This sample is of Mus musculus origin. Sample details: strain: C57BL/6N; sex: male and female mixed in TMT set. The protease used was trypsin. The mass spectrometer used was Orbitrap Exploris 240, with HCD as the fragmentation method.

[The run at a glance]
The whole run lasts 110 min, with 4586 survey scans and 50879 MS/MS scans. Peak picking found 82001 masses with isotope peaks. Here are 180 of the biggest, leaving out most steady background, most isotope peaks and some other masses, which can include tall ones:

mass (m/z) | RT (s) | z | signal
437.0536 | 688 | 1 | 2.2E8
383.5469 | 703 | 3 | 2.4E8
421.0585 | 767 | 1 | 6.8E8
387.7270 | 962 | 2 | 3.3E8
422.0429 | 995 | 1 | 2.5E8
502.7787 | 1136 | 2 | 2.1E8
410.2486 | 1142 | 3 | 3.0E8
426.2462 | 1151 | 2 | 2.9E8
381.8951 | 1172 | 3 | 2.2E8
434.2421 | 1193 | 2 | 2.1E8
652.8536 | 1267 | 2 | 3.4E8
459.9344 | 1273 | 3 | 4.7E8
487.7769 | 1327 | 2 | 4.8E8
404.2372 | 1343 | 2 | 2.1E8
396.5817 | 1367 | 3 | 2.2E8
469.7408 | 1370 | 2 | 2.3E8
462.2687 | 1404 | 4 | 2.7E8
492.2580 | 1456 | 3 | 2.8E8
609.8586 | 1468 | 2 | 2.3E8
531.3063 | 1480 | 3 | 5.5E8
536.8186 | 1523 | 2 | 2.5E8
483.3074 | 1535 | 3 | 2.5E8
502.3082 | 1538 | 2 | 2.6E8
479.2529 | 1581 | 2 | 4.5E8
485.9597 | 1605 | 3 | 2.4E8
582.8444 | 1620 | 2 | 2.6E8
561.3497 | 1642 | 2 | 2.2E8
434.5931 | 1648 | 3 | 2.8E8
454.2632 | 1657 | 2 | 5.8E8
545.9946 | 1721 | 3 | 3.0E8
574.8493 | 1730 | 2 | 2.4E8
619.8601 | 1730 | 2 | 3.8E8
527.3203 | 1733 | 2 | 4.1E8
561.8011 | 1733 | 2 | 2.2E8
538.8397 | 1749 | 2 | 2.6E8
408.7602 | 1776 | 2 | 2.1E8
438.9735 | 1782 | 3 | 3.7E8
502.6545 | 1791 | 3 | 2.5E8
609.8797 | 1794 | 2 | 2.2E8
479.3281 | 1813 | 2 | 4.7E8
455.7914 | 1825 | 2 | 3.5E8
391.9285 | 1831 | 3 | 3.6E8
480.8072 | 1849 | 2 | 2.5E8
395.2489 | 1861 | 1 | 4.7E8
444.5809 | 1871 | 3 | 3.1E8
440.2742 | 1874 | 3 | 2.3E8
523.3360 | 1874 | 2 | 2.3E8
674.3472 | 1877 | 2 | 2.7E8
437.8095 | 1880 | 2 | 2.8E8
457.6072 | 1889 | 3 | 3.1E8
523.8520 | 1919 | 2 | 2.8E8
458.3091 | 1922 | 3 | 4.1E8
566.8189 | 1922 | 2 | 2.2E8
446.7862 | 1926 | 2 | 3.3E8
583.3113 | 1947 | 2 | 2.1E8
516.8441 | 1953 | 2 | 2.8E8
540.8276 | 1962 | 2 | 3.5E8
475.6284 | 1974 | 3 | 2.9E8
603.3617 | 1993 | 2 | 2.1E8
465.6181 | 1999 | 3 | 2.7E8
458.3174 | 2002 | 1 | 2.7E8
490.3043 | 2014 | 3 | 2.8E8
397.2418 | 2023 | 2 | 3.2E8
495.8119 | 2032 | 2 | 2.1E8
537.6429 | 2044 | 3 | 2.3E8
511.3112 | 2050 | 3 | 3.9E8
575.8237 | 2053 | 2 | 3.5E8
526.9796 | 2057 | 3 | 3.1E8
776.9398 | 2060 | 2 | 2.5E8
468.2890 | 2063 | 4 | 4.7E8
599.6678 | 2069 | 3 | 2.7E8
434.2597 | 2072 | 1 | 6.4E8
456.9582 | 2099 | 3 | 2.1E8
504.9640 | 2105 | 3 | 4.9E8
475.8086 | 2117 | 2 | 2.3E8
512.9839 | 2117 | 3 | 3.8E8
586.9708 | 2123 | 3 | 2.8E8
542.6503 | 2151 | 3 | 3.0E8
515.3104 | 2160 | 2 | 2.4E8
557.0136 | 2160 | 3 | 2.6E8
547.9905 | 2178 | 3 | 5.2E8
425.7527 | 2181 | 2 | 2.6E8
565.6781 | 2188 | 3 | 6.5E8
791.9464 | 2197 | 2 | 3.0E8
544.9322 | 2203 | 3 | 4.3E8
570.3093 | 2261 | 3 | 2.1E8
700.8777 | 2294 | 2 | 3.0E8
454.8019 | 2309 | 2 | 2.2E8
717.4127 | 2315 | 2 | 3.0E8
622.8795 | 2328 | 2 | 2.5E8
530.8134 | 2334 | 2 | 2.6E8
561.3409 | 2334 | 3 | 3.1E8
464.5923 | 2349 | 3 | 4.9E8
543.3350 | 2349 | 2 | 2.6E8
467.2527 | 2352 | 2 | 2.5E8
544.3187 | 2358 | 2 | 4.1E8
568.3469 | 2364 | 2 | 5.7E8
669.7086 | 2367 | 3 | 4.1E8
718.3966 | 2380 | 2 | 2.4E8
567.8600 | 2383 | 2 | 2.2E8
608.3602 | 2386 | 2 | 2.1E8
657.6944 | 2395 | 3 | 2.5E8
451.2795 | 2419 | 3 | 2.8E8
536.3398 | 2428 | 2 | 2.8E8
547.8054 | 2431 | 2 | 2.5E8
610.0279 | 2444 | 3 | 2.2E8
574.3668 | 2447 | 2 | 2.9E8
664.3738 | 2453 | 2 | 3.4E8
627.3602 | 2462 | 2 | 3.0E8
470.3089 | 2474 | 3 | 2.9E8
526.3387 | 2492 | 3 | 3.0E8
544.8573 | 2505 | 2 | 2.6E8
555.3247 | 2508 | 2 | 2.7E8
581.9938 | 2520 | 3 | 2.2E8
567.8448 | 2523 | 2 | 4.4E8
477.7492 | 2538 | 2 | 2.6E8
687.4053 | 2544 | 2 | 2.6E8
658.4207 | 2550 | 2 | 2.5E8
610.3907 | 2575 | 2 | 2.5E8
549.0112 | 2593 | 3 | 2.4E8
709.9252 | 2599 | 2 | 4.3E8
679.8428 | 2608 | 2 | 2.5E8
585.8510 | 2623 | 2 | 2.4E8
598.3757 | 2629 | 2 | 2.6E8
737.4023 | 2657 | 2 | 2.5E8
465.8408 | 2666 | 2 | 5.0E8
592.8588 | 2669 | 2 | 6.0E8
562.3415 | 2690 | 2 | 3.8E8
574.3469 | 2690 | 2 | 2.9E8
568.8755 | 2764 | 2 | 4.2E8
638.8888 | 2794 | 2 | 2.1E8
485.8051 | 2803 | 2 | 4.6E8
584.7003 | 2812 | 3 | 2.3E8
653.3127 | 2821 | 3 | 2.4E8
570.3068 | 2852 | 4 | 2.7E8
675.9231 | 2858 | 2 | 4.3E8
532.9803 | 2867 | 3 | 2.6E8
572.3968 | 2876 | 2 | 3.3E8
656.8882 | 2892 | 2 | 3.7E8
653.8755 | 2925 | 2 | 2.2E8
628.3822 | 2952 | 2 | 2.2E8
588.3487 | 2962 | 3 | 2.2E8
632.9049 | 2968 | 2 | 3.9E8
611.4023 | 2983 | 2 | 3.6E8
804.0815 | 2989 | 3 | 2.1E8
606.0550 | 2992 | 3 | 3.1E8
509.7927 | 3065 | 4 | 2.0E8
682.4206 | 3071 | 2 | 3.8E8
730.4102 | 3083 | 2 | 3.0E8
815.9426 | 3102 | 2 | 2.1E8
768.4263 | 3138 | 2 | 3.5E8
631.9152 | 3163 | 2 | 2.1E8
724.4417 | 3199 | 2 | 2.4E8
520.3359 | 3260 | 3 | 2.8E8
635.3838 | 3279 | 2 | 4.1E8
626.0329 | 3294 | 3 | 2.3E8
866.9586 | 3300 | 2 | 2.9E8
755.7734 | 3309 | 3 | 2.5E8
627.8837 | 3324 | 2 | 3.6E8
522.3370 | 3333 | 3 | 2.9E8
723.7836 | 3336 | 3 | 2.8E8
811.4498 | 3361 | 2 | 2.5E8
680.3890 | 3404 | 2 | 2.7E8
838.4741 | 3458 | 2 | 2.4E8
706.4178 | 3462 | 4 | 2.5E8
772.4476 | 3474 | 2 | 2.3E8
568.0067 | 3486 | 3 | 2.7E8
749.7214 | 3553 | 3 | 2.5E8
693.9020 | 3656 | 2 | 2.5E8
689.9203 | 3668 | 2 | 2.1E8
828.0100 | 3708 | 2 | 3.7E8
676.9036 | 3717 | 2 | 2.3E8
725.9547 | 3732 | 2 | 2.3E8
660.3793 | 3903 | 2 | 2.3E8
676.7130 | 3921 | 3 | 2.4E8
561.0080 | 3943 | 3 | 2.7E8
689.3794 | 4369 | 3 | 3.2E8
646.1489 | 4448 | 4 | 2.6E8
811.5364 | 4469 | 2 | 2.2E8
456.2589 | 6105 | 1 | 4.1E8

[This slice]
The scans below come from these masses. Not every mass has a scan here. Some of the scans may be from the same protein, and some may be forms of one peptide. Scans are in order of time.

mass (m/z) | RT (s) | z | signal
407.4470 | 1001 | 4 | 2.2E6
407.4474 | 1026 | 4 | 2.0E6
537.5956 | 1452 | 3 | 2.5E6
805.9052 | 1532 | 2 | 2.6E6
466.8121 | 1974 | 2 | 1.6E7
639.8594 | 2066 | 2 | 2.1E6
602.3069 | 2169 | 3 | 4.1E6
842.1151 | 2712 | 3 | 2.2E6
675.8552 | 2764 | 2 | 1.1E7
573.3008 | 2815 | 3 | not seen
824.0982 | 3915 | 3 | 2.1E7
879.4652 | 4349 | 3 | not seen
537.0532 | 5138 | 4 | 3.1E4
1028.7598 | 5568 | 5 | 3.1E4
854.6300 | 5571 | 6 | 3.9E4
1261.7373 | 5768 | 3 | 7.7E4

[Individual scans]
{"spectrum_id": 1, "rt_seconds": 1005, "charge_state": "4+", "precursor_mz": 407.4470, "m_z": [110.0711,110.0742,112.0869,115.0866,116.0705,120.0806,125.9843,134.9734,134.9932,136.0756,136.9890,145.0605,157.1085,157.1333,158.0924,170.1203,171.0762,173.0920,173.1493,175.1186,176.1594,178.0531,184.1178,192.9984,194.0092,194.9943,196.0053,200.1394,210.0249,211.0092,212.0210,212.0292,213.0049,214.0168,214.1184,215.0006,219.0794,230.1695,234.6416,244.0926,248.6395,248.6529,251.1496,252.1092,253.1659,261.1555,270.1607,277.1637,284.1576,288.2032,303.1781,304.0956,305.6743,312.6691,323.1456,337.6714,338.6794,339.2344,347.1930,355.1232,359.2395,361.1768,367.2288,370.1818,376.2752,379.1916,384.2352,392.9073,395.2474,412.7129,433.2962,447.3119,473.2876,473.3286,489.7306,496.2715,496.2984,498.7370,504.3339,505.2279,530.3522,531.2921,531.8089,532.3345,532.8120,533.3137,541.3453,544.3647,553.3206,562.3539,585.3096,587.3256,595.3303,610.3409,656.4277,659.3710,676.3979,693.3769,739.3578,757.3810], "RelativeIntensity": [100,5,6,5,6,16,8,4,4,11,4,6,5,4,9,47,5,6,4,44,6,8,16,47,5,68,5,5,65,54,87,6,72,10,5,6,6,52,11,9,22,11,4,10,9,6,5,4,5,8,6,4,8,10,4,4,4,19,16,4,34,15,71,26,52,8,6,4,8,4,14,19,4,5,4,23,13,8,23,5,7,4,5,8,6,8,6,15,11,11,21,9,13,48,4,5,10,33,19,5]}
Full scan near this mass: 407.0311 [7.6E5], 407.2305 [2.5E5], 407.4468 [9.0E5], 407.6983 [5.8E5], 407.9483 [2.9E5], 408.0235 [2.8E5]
Ions assigned: y1+ (175.1186), y2+ (288.2032), y3+ (359.2395), y4+ (496.2984), y4++ (248.6529), y5+ (553.3206), y5++ (277.1637), y6+ (610.3409), y6++ (305.6743), y7+ (757.3810), y7++ (379.1916), b1+ (367.2288), b1++ (184.1178), b2+ (496.2715), b2++ (248.6395), b3++ (284.1576), b4++ (312.6691), b5+ (739.3578), b5++ (370.1818), y1-H2O+ (157.1085), y1-NH3+ (158.0924), y7-CH4SO+ (693.3769), y7-CH4SO++ (347.1930), b5-H2O++ (361.1768), a1+ (339.2344), int. AGD (244.0926), int. GGH (252.1092), int. GDM (304.0956), int. GGHA (323.1456), immonium H (110.0711), immonium R-NH3 (112.0869), tag ion (230.1695)
Putative IDs:
1. (tmt)-HEAGDMM(ox)GGHAIR - very likely, 95%
Source protein: Cathepsin B (Ctsb, P10605)

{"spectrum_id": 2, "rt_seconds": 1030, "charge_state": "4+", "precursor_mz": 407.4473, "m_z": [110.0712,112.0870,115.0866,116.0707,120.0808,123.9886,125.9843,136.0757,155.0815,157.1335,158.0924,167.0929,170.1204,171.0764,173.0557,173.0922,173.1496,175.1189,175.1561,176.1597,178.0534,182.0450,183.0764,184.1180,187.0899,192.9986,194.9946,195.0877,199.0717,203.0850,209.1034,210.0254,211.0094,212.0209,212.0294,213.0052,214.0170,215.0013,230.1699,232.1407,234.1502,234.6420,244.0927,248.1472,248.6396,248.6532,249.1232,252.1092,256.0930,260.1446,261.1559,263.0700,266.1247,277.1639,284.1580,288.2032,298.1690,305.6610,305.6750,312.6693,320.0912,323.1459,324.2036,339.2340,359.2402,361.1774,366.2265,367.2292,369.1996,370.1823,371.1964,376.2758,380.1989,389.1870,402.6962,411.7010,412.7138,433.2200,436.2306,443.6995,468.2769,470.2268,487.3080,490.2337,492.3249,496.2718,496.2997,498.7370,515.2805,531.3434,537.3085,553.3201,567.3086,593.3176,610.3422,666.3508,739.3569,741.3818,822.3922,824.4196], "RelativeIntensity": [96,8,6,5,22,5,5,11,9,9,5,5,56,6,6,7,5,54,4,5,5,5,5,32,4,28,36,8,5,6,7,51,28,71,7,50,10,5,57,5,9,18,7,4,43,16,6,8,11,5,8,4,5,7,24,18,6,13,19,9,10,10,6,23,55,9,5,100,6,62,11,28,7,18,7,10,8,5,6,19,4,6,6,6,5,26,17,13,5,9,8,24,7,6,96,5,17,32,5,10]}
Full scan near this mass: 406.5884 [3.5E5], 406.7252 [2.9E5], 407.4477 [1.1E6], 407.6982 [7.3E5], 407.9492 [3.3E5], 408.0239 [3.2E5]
Same precursor as scan 1 and at about the same time. A modification may sit on another residue here, which would move the fragments between the two sites. Recurring here: that scan's y2+, y3+, y4+, y4++, y5+, y5++, y6+ and y6++.
Ions assigned: y1+ (175.1189), y2+ (288.2032), y3+ (359.2402), y4+ (496.2997), y4++ (248.6532), y5+ (553.3201), y5++ (277.1639), y6+ (610.3422), y6++ (305.6750), y7+ (741.3818), y7++ (371.1964), b1+ (367.2292), b1++ (184.1180), b2+ (496.2718), b2++ (248.6396), b3+ (567.3086), b3++ (284.1580), b4++ (312.6693), b5+ (739.3569), b5++ (370.1823), b6++ (443.6995), y1-NH3+ (158.0924), y6-NH3+ (593.3176), y8-CH4SO+ (824.4196), b5-H2O++ (361.1774), b6-CH4SO+ (822.3922), a1+ (339.2340), a2+ (468.2769), int. GH-CO (167.0929), int. GD (173.0557), int. GH (195.0877), int. HA (209.1034), int. AGD (244.0927), int. GGH (252.1092), int. DM(ox) (263.0700), int. GHA (266.1247), int. GDM(ox) (320.0912), int. GGHA (323.1459), immonium H (110.0712), immonium R-NH3 (112.0870), tag ion (230.1699)
Putative IDs:
1. (tmt)-HEAGDM(ox)MGGHAIR - near certain, 99%
Source protein: Cathepsin B (Ctsb, P10605)

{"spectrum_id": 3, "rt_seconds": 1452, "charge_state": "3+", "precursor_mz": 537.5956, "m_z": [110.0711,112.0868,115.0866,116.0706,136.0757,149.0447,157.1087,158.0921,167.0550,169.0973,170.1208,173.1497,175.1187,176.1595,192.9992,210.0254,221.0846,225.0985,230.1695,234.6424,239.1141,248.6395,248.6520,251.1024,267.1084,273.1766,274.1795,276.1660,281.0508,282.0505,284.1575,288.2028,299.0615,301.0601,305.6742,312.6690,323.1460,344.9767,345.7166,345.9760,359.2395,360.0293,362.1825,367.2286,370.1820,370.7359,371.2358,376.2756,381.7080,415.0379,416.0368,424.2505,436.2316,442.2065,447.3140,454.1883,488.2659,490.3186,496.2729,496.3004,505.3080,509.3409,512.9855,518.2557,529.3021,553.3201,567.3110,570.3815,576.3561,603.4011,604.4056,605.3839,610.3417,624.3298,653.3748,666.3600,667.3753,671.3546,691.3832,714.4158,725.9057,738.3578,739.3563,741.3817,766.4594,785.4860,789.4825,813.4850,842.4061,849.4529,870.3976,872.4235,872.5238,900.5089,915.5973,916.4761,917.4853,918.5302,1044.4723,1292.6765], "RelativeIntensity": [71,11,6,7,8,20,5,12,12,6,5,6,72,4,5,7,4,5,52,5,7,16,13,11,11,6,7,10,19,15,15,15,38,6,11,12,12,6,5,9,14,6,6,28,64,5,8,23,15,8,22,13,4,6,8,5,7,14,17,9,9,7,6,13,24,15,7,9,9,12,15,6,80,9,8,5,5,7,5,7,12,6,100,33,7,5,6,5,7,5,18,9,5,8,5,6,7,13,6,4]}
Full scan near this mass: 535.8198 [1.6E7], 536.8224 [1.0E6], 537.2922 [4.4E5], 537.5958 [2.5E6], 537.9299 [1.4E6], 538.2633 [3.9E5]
Relative to scan 1, the neutral mass is about 15.99 Da lighter. The peaks in common include that scan's y1+, y2+, y3+, y4+, y4++, y5+, y6+ and y6++. Moved by the same mass: scan 1's y7+ to 741.3817.
Ions assigned: y1+ (175.1187), y2+ (288.2028), y3+ (359.2395), y4+ (496.3004), y4++ (248.6520), y5+ (553.3201), y6+ (610.3417), y6++ (305.6742), y7+ (741.3817), y8+ (872.4235), y10+ (1044.4723), b1+ (367.2286), b2+ (496.2729), b2++ (248.6395), b3+ (567.3110), b3++ (284.1575), b4+ (624.3298), b4++ (312.6690), b5+ (739.3563), b5++ (370.1820), b6+ (870.3976), y1-H2O+ (157.1087), y1-NH3+ (158.0921), a6+ (842.4061), int. GGHA (323.1460), immonium H (110.0711), immonium R-NH3 (112.0868), tag ion (230.1695)
Putative IDs:
1. (tmt)-HEAGDMMGGHAIR - near certain, 99%
Source protein: Cathepsin B (Ctsb, P10605)

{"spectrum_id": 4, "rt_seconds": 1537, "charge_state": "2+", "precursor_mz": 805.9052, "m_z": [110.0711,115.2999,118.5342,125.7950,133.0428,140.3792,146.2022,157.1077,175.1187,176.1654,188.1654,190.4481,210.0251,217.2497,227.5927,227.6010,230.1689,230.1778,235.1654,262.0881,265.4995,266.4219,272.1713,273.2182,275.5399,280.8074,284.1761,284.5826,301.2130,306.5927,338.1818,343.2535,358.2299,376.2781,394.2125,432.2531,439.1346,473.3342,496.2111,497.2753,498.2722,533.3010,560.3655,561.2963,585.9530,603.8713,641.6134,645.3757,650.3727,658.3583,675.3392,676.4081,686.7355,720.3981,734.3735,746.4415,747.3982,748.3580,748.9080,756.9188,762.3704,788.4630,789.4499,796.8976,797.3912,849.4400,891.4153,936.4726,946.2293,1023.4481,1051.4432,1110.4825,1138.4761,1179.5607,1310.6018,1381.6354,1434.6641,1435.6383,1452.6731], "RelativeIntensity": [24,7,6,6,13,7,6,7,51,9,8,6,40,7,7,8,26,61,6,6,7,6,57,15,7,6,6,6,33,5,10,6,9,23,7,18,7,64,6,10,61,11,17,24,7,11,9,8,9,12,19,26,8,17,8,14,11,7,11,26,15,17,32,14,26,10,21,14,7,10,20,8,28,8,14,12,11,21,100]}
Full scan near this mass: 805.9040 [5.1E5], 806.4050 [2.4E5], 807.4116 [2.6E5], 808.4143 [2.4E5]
Ions assigned: y1+ (376.2781), y2+ (473.3342), y3+ (560.3655), y4+ (720.3981), y5+ (849.4400), y6+ (936.4726), y8+ (1179.5607), y9+ (1310.6018), b1+ (301.2130), b2+ (432.2531), b3+ (561.2963), b4+ (675.3392), b5+ (762.3704), b6+ (891.4153), b7+ (1051.4432), b8+ (1138.4761), a1+ (273.2182), a3+ (533.3010), a5+ (734.3735), a7+ (1023.4481), a8+ (1110.4825), parent-H2O++ (796.8976), parent-NH3++ (797.3912), immonium C(cam) (133.0428)
Putative IDs:
1. (tmt)-AMENSEC(cam)SPK(tmt) - very likely, 90%
Source protein: Colipase (Clps, Q9CQC2)

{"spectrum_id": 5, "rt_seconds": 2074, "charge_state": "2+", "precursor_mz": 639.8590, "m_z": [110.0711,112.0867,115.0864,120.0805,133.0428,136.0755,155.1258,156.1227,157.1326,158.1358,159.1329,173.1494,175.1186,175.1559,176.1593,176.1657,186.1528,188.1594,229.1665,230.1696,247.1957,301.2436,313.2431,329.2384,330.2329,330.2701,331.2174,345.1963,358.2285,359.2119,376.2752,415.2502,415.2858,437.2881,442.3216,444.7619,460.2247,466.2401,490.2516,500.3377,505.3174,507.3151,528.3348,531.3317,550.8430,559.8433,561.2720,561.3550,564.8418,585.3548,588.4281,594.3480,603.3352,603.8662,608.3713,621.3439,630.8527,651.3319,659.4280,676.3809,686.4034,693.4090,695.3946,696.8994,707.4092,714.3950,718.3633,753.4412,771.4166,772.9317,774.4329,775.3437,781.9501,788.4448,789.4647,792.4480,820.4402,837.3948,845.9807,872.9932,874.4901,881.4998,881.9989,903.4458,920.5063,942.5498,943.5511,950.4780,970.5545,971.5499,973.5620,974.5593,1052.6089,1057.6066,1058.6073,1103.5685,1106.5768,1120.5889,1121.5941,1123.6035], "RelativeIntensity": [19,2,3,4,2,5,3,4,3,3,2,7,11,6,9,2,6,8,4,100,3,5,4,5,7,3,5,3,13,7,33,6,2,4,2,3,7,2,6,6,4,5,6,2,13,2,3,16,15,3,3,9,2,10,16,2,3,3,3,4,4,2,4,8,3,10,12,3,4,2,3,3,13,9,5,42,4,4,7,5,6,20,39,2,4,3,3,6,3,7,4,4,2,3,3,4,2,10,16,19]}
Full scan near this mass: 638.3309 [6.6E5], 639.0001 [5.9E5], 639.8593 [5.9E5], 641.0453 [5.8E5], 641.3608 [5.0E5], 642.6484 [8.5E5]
Ions assigned: y1+ (376.2752), y3+ (561.3550), y4+ (676.3809), y5+ (789.4647), y6+ (920.5063), b1+ (359.2119), b2+ (490.2516), b3+ (603.3352), b4+ (718.3633), b6+ (903.4458), a1+ (331.2174), parent-H2O++ (630.8527), tag ion (230.1696)
Putative IDs:
1. (tmt)-EMLN(deam)GQK(tmt) - toss-up, 60%
Source protein: Glycerol-3-phosphate dehydrogenase [NAD(+)], cytoplasmic (Gpd1, P13707), if the peptide is right

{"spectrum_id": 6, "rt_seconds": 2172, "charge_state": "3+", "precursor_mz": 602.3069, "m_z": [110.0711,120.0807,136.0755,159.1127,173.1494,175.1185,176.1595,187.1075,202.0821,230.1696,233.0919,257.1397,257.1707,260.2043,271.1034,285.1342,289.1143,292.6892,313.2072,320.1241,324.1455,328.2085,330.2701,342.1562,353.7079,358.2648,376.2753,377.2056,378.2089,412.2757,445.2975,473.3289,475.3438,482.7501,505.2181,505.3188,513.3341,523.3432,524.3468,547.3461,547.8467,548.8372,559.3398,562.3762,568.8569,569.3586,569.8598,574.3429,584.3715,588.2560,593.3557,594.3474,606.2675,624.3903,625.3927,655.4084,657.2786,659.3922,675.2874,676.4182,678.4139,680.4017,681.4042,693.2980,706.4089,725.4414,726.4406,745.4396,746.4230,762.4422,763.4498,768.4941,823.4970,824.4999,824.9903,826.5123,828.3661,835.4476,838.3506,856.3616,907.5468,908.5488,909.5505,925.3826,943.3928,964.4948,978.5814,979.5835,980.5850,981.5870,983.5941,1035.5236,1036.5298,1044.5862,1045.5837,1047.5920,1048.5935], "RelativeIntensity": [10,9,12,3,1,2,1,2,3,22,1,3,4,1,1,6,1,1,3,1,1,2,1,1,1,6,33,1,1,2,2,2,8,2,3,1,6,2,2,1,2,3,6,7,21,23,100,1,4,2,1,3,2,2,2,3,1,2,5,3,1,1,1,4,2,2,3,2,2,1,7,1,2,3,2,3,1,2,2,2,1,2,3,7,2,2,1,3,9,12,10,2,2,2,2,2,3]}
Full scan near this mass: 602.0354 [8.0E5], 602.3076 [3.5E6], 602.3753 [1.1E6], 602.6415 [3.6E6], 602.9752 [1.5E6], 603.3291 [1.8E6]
Ions assigned: y1+ (376.2753), y2+ (475.3438), y3+ (562.3762), y4+ (676.4182), y5+ (763.4498), b2+ (285.1342), b3+ (342.1562), b4+ (505.2181), b5+ (606.2675), b6+ (693.2980), b7+ (856.3616), b8+ (943.3928), y1-H2O+ (358.2648), y4-NH3+ (659.3922), y5-H2O+ (745.4396), y5-NH3+ (746.4230), b3-H2O+ (324.1455), b5-H2O+ (588.2560), b6-H2O+ (675.2874), b7-H2O+ (838.3506), b8-H2O+ (925.3826), b12-NH3++ (657.2786), a2+ (257.1397), a7+ (828.3661), int. SNS-H2O (271.1034), int. SNS (289.1143), immonium H (110.0711), immonium F (120.0807), immonium Y (136.0755), tag ion (230.1696)
Putative IDs:
1. HFGYTSYSVSNSVK(tmt) - near certain, 99%
Source protein: Cathepsin B (Ctsb, P10605)

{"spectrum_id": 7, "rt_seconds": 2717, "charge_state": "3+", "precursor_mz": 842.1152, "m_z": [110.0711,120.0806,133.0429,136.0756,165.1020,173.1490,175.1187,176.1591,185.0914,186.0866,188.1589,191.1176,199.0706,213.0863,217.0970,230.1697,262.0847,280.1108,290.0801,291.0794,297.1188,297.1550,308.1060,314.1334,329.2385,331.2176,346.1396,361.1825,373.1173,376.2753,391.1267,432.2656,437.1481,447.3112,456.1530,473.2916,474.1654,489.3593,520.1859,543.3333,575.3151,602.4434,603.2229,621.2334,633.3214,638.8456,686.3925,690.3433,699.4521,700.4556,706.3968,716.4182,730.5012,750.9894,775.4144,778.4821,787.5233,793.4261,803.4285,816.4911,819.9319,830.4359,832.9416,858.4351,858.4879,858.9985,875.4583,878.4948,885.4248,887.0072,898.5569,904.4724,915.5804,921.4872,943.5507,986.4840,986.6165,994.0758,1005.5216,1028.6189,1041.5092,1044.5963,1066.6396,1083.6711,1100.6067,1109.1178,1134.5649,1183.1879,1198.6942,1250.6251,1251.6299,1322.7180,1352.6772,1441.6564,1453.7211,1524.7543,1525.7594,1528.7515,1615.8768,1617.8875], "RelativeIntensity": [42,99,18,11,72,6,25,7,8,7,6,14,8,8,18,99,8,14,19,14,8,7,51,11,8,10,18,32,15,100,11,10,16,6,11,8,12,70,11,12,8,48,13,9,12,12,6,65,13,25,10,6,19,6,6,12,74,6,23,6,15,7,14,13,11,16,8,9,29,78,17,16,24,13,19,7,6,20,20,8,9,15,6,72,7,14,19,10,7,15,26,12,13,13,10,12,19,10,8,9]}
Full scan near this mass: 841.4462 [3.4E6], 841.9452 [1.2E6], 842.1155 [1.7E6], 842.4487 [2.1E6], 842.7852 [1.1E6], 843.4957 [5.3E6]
Ions assigned: y1+ (376.2753), y2+ (489.3593), y3+ (602.4434), y4+ (730.5012), y5+ (787.5233), y6+ (915.5804), y7+ (986.6165), y8+ (1083.6711), y9+ (1198.6942), y10++ (778.4821), y12++ (887.0072), y13++ (943.5507), y14++ (994.0758), y15++ (1044.5963), y16++ (1109.1178), b2+ (308.1060), b3+ (437.1481), b10+ (1441.6564), y6-NH3+ (898.5569), y8-NH3+ (1066.6396), y12-NH3++ (878.4948), y16-NH3++ (1100.6067), b4-H2O+ (520.1859), b5-H2O+ (621.2334), a2+ (280.1108), int. DP-CO (185.0914), int. QG (186.0866), int. DP (213.0863), int. C(cam)E-CO (262.0847), int. C(cam)E (290.0801), int. PAQ (297.1550), int. C(cam)ET-H2O (373.1173), int. C(cam)ET (391.1267), int. K(tmt)D (473.2916), int. GC(cam)K(tmt) (575.3151), int. C(cam)K(tmt)D (633.3214), int. GC(cam)K(tmt)D (690.3433), immonium F (120.0806), immonium C(cam) (133.0429), tag ion (230.1697)
Putative IDs:
1. FC(cam)ETTIGC(cam)K(tmt)DPAQGQLLK(tmt) - near certain, 99%
Source protein: Glycerol-3-phosphate dehydrogenase [NAD(+)], cytoplasmic (Gpd1, P13707)

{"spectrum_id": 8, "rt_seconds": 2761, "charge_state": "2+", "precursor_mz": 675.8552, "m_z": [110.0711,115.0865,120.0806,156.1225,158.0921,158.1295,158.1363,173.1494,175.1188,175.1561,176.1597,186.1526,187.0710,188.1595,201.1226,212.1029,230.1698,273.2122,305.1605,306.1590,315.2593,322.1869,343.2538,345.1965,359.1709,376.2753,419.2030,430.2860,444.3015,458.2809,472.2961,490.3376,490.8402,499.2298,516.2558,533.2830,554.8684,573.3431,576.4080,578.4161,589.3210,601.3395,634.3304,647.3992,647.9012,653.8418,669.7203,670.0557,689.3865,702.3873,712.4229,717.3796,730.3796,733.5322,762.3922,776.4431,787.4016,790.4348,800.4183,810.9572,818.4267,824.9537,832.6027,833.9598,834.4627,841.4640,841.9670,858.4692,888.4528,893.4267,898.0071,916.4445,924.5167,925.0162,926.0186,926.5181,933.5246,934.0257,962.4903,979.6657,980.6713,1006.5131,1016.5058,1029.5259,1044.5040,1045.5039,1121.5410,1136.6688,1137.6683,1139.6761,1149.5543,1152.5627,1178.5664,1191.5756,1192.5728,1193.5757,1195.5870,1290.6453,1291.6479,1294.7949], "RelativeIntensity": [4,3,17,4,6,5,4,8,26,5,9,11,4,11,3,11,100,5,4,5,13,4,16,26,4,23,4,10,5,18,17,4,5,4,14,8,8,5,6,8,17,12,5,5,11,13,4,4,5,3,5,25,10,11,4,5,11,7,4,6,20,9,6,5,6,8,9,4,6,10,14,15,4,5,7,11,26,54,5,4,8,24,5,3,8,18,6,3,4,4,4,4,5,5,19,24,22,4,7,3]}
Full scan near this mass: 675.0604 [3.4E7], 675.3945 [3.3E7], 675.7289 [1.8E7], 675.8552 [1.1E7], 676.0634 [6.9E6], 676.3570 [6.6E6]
Ions assigned: y1+ (175.1188), y2+ (322.1869), y4+ (533.2830), y5+ (634.3304), y6+ (762.3922), y7+ (893.4267), y8+ (1006.5131), b1+ (345.1965), b2+ (458.2809), b3+ (589.3210), b4+ (717.3796), b5+ (818.4267), b7+ (1029.5259), y1-NH3+ (158.0921), y2-NH3+ (305.1605), y3-NH3+ (419.2030), y4-NH3+ (516.2558), b5-H2O+ (800.4183), a2+ (430.2860), a4+ (689.3865), a5+ (790.4348), int. PNF (359.1709), immonium F (120.0806), tag ion (230.1698)
Putative IDs:
1. (tmt)-DLMQTPNFR - near certain, 99%
Source protein: Glycerol-3-phosphate dehydrogenase [NAD(+)], cytoplasmic (Gpd1, P13707)
Further peaks fit a co-eluting peptide: (tmt)-LEEEGEQFVK(tmt)K(tmt), charge 3, m/z 675.06; its peaks: y1+ (376.2753), b2+ (472.2961), b3+ (601.3395), b4+ (730.3796), y2+ (733.5322), b5+ (787.4016), y3+ (832.6027), b6+ (916.4445), y4+ (979.6657), b7+ (1044.5040), b8+ (1191.5756), b9+ (1290.6453)

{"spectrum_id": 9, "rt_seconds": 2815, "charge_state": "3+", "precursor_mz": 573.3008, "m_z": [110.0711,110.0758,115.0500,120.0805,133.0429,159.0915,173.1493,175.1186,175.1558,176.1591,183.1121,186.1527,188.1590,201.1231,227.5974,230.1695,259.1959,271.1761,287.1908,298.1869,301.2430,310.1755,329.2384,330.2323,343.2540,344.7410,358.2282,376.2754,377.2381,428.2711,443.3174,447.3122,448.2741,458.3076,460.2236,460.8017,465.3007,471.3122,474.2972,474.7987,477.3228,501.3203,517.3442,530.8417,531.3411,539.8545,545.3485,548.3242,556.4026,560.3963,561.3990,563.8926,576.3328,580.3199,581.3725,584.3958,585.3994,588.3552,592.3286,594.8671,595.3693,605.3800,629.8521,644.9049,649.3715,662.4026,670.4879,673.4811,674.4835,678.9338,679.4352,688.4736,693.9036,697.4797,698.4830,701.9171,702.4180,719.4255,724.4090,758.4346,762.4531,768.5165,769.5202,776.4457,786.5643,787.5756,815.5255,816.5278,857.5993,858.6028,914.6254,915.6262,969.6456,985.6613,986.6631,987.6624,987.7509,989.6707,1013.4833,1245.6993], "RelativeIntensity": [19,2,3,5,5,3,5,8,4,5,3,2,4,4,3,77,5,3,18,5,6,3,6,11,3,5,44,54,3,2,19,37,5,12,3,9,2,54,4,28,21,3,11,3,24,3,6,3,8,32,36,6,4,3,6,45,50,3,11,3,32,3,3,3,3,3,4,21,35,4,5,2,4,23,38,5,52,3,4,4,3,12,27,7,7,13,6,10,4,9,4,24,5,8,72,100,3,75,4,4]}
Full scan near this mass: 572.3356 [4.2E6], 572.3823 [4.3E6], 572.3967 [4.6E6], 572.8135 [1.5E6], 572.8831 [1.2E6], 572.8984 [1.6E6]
Ions assigned: no ion series assigned
Putative IDs: no reliable match
Some peaks fit a peptide that may have been co-isolated: (tmt)-GAIILAK(tmt), charge 2, m/z 572.40; its peaks: b2+ (358.2282), y1+ (376.2754), y2+ (447.3122), b3+ (471.3122), y3+ (560.3963), b4+ (584.3958), y4+ (673.4811), b5+ (697.4797), b6+ (768.5165), y5+ (786.5643), y6+ (857.5993)

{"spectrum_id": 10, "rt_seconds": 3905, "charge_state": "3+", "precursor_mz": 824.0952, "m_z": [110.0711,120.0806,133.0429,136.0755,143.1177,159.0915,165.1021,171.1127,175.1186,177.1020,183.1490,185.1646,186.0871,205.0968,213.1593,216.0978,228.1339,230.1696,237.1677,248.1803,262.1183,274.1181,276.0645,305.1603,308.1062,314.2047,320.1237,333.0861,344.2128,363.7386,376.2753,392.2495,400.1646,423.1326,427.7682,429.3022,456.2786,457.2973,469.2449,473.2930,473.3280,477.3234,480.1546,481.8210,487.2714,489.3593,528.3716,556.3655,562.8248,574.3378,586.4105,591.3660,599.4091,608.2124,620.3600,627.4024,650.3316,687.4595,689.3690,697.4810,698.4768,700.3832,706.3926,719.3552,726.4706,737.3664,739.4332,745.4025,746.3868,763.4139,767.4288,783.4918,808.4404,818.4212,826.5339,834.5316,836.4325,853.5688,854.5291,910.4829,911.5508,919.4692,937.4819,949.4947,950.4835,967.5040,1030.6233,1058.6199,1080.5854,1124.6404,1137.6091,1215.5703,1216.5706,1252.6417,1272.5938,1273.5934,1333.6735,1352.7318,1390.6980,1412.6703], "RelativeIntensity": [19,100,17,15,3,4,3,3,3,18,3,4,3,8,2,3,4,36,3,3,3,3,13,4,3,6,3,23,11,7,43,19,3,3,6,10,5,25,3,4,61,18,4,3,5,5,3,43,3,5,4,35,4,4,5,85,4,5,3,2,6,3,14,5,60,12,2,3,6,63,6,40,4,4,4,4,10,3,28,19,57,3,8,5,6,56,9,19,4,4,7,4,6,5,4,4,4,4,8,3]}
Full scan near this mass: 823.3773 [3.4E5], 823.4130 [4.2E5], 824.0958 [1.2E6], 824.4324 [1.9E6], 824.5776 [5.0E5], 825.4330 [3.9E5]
Ions assigned: y1+ (376.2753), y2+ (477.3234), y3+ (591.3660), y4+ (706.3926), y5+ (763.4139), y6+ (910.4829), y7+ (967.5040), y8+ (1080.5854), y9+ (1137.6091), y10+ (1252.6417), y11+ (1412.6703), b1+ (344.2128), b2+ (457.2973), b3+ (556.3655), b4+ (627.4024), b5+ (726.4706), b6+ (783.4918), b7+ (854.5291), b8+ (911.5508), b9+ (1058.6199), b11+ (1333.6735), b12+ (1390.6980), y3-NH3+ (574.3378), y4-NH3+ (689.3690), y5-H2O+ (745.4025), y5-NH3+ (746.3868), y7-H2O+ (949.4947), y7-NH3+ (950.4835), a2+ (429.3022), a3+ (528.3716), a4+ (599.4091), a5+ (698.4768), a7+ (826.5339), a9+ (1030.6233), parent-NH3+++ (818.4212), int. VA-CO (143.1177), int. VA (171.1127), int. GF-CO (177.1020), int. IV-CO (185.1646), int. GAG (186.0871), int. GF (205.0968), int. IV (213.1593), int. NT (216.0978), int. AVG (228.1339), int. GFG (262.1183), int. C(cam)D (276.0645), int. FC(cam) (308.1062), int. FGD (320.1237), int. C(cam)DG (333.0861), int. FC(cam)D (423.1326), int. GFC(cam)D (480.1546), immonium F (120.0806), immonium C(cam) (133.0429), tag ion (230.1696)
Putative IDs:
1. (tmt)-NIVAVGAGFC(cam)DGLGFGDNTK(tmt) - near certain, 99%
Source protein: Glycerol-3-phosphate dehydrogenase [NAD(+)], cytoplasmic (Gpd1, P13707)
Further peaks fit a co-eluting peptide: (tmt)-AGEYSVTYDGFNTFTIPK(tmt), charge 3, m/z 823.43; its peaks: y2+ (473.3280), b3+ (487.2714), y3+ (586.4105), b4+ (650.3316), y4+ (687.4595), b5+ (737.3664), y5+ (834.5316), b6+ (836.4325), b7+ (937.4819), b9+ (1215.5703), b10+ (1272.5938)

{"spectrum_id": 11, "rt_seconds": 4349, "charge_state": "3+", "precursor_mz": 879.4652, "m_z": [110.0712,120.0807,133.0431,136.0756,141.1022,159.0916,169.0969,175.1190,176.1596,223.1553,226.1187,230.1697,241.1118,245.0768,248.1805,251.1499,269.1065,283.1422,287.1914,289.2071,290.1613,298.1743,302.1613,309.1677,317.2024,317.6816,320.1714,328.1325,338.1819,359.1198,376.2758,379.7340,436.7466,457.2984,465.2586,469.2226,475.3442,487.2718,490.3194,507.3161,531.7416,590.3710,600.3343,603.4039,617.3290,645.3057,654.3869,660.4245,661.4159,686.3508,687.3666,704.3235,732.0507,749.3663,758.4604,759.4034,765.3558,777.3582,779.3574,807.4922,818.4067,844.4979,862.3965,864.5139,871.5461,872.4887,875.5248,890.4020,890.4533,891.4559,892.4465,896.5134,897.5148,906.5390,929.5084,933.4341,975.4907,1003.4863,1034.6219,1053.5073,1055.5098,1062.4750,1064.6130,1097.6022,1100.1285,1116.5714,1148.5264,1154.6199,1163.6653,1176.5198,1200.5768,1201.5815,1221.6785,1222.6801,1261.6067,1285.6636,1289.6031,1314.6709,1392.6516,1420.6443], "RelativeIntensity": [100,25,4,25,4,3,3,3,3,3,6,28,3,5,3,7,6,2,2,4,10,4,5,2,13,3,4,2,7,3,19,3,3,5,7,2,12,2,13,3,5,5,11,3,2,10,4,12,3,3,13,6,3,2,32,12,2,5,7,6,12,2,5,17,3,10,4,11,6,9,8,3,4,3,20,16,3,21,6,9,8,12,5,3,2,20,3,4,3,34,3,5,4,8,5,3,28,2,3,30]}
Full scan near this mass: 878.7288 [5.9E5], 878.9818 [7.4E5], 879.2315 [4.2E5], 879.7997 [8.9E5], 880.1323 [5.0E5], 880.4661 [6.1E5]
Ions assigned: y1+ (376.2758), y2+ (490.3194), y3+ (603.4039), y4+ (660.4245), y5+ (807.4922), y6+ (864.5139), y8+ (1034.6219), y9+ (1163.6653), b1+ (287.1914), b3+ (457.2984), b6+ (759.4034), b7+ (872.4887), b8+ (929.5084), b10+ (1097.6022), b11+ (1154.6199), b12+ (1285.6636), a7+ (844.4979), immonium F (120.0807), tag ion (230.1697)
Putative IDs:
1. (tmt)-GIGMGNLGPAGMGMEGIGFGINK(tmt) - near certain, 99%
Source protein: Heterogeneous nuclear ribonucleoprotein M (Hnrnpm, Q9D0E1)

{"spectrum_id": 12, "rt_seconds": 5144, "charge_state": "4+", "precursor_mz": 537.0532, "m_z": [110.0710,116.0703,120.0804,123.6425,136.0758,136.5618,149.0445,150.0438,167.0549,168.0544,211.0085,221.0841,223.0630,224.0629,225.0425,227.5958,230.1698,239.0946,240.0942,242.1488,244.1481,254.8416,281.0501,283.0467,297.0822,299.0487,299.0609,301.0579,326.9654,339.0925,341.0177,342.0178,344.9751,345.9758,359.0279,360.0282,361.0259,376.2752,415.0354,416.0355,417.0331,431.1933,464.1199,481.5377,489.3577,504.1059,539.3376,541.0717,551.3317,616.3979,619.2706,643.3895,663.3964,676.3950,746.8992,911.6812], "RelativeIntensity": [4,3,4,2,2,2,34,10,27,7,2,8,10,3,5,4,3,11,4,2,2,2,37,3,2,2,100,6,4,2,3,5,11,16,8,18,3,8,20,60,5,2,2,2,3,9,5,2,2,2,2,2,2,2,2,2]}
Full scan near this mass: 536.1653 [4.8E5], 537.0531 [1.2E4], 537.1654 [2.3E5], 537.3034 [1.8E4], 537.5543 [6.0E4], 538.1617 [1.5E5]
Ions assigned: no ion series assigned
Putative IDs: unassigned

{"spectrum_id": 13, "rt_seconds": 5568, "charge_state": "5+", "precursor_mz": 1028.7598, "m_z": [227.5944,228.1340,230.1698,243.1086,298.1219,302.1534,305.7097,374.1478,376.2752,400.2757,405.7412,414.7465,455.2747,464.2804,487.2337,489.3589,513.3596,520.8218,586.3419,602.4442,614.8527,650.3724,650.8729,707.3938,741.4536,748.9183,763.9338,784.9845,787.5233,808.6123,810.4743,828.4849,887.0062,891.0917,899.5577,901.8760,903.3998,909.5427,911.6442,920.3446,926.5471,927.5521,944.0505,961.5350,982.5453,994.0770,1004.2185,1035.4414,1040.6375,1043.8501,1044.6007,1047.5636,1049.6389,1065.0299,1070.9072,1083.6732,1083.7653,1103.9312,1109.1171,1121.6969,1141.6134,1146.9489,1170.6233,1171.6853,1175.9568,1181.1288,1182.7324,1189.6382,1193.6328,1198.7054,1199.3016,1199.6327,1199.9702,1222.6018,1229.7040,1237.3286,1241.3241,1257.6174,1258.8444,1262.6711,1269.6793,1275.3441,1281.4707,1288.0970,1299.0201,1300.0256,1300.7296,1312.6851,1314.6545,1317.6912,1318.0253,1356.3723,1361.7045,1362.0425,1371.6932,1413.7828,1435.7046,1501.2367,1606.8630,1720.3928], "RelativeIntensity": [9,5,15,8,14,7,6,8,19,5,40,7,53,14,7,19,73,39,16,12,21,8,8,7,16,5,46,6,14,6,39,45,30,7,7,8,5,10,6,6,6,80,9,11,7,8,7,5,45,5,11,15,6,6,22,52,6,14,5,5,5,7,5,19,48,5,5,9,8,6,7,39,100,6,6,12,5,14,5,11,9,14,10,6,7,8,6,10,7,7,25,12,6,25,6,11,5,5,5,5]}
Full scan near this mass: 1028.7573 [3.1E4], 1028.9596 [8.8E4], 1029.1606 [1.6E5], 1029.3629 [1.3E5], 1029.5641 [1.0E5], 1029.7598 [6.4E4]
Ions assigned: y1+ (376.2752), y2+ (489.3589), y3+ (602.4442), y5+ (787.5233), y8+ (1083.6732), y9+ (1198.7054), y12++ (887.0062), y14++ (994.0770), y15++ (1044.6007), y16++ (1109.1171), y18++ (1262.6711), y20+++ (1004.2185), y22+++ (1070.9072), y23+++ (1103.9312), y24+++ (1146.9489), y25+++ (1175.9568), y26+++ (1199.6327), y27+++ (1237.3286), y28+++ (1275.3441), y29+++ (1299.0201), y30+++ (1318.0253), b2+ (400.2757), b3+ (513.3596), b5+ (741.4536), b6+ (828.4849), b7+ (927.5521), b8+ (1040.6375), b6-H2O+ (810.4743), b7-H2O+ (909.5427), a7+ (899.5577), int. NI (228.1340), int. GAN (243.1086), tag ion (230.1698), y26+++ 13C (1199.9702)
Putative IDs:
1. (tmt)-LGIPMSVLM(ox)GANIASEVAEEK(tmt)FC(cam)ETTIGC(cam)K(tmt)DPAQGQLLK(tmt) via the M+1 peak - likely, 80%
Source protein: Glycerol-3-phosphate dehydrogenase [NAD(+)], cytoplasmic (Gpd1, P13707), if the peptide is right

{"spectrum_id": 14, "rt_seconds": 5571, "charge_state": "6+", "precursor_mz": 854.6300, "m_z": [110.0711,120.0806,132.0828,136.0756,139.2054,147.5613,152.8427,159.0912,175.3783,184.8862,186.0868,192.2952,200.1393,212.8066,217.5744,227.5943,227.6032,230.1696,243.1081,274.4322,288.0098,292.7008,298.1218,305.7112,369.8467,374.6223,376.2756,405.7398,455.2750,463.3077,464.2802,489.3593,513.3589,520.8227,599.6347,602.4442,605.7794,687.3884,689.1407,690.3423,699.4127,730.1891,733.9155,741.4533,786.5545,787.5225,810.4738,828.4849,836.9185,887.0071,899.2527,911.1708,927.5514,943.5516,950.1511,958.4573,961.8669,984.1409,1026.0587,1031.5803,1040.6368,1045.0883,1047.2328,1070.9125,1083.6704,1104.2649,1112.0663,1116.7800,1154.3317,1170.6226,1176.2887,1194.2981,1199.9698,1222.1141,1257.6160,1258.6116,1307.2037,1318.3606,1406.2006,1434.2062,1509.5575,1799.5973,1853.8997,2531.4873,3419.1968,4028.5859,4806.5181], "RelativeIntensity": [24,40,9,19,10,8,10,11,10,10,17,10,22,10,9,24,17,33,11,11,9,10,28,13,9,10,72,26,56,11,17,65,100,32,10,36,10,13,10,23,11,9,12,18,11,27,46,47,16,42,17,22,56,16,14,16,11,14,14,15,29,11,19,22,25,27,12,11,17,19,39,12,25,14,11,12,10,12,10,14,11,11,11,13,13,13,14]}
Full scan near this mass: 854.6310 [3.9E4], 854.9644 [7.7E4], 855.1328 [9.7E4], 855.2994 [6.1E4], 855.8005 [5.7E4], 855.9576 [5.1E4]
Against scan 7, the neutral mass is about 2598.41 Da heavier. The peaks in common include scan 7's y1+, y2+, y3+, y5+, y8+, y12++ and y13++.
Ions assigned: y1+ (376.2756), y2+ (489.3593), y3+ (602.4442), y5+ (787.5225), y8+ (1083.6704), y12++ (887.0071), y13++ (943.5516), y21+++ (1047.2328), y22+++ (1070.9125), b3+ (513.3589), b5+ (741.4533), b6+ (828.4849), b7+ (927.5514), b8+ (1040.6368), b6-H2O+ (810.4738), int. GAN (243.1081), int. AEEK(tmt) (687.3884), int. GC(cam)K(tmt)D (690.3423), immonium F (120.0806), tag ion (230.1696)
Putative IDs:
1. (tmt)-LGIPMSVLMGANIASEVAEEK(tmt)FC(cam)ETTIGC(cam)K(tmt)DPAQGQLLK(tmt) - very likely, 90%
Source protein: Glycerol-3-phosphate dehydrogenase [NAD(+)], cytoplasmic (Gpd1, P13707)

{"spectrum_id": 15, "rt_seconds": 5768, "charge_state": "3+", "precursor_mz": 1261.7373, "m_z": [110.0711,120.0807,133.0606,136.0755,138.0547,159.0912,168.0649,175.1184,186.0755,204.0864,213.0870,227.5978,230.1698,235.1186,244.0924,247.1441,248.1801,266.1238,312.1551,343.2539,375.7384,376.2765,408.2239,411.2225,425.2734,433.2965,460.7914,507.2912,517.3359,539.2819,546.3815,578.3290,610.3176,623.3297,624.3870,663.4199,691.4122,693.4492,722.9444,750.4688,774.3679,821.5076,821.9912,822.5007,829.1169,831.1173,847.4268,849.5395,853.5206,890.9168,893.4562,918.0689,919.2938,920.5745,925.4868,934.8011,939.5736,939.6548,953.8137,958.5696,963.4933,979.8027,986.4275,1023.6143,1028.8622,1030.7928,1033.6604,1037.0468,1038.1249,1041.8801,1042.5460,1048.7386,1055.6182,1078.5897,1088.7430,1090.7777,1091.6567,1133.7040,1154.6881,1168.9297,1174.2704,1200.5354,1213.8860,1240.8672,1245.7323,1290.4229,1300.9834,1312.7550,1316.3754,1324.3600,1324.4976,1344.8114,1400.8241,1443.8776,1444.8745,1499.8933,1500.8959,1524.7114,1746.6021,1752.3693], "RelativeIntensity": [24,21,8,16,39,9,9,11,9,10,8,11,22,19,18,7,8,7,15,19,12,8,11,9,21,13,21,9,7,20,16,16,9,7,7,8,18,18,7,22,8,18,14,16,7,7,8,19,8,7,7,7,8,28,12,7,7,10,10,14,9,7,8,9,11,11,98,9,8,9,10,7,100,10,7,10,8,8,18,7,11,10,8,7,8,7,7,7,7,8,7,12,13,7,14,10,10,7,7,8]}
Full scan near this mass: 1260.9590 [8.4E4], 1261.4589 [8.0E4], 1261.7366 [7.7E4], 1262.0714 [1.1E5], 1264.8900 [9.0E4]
Ions assigned: y1+ (376.2765), y2+ (433.2965), y3+ (546.3815), y4+ (693.4492), y5+ (821.5076), y6+ (958.5696), y7+ (1055.6182), y8+ (1154.6881), y10+ (1400.8241), y11+ (1499.8933), b1+ (343.2539), b5+ (750.4688), b6+ (849.5395), b7+ (920.5745), b8+ (1033.6604), b10+ (1245.7323), b11+ (1344.8114), b12+ (1443.8776), int. GAD (244.0924), int. PDV (312.1551), int. PPNV (408.2239), int. PDVV (411.2225), int. PPNVV (507.2912), int. PDVVQ (539.2819), int. PPNVVA (578.3290), int. PDVVQA (610.3176), int. PHQFI (623.3297), immonium H (110.0711), immonium F (120.0807), tag ion (230.1698), y11+ 13C (1500.8959)
Putative IDs:
1. (tmt)-LPPNVVAIPDVVQAATGADILVFVVPHQFIGK(tmt) - near certain, 99%
Source protein: Glycerol-3-phosphate dehydrogenase [NAD(+)], cytoplasmic (Gpd1, P13707)

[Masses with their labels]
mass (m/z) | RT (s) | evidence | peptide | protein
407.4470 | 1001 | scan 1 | (tmt)-HEAGDMM(ox)GGHAIR | Ctsb
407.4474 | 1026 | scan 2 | (tmt)-HEAGDM(ox)MGGHAIR | Ctsb
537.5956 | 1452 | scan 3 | (tmt)-HEAGDMMGGHAIR | Ctsb
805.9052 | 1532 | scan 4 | (tmt)-AMENSEC(cam)SPK(tmt) | Clps
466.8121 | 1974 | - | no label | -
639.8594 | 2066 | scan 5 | (tmt)-EMLN(deam)GQK(tmt) (uncertain) | Gpd1, if the peptide is right
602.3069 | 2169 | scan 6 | HFGYTSYSVSNSVK(tmt) | Ctsb
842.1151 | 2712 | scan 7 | FC(cam)ETTIGC(cam)K(tmt)DPAQGQLLK(tmt) | Gpd1
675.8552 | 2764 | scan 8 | (tmt)-DLMQTPNFR | Gpd1
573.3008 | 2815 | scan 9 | no label | -
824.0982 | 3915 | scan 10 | (tmt)-NIVAVGAGFC(cam)DGLGFGDNTK(tmt) | Gpd1
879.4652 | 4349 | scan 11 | (tmt)-GIGMGNLGPAGMGMEGIGFGINK(tmt) | Hnrnpm
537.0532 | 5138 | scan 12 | no label | -
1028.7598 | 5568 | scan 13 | (tmt)-LGIPMSVLM(ox)GANIASEVAEEK(tmt)FC(cam)ETTIGC(cam)K(tmt)DPAQGQLLK(tmt) via the M+1 peak (uncertain) | Gpd1, if the peptide is right
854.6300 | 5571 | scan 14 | (tmt)-LGIPMSVLMGANIASEVAEEK(tmt)FC(cam)ETTIGC(cam)K(tmt)DPAQGQLLK(tmt) | Gpd1
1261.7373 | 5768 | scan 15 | (tmt)-LPPNVVAIPDVVQAATGADILVFVVPHQFIGK(tmt) | Gpd1

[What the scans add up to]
- Scans 1, 2, 3 and 6: 2 peptides of Cathepsin B (Ctsb, P10605). These scans cover residues 224-237 and 269-281 of its 339 residues.
- Scans 7, 8, 10, 14 and 15: 5 peptides of Glycerol-3-phosphate dehydrogenase [NAD(+)], cytoplasmic (Gpd1, P13707). These scans cover residues 69-100, 140-187 and 205-224 of its 349 residues. Scans 5 and 13 may belong here too.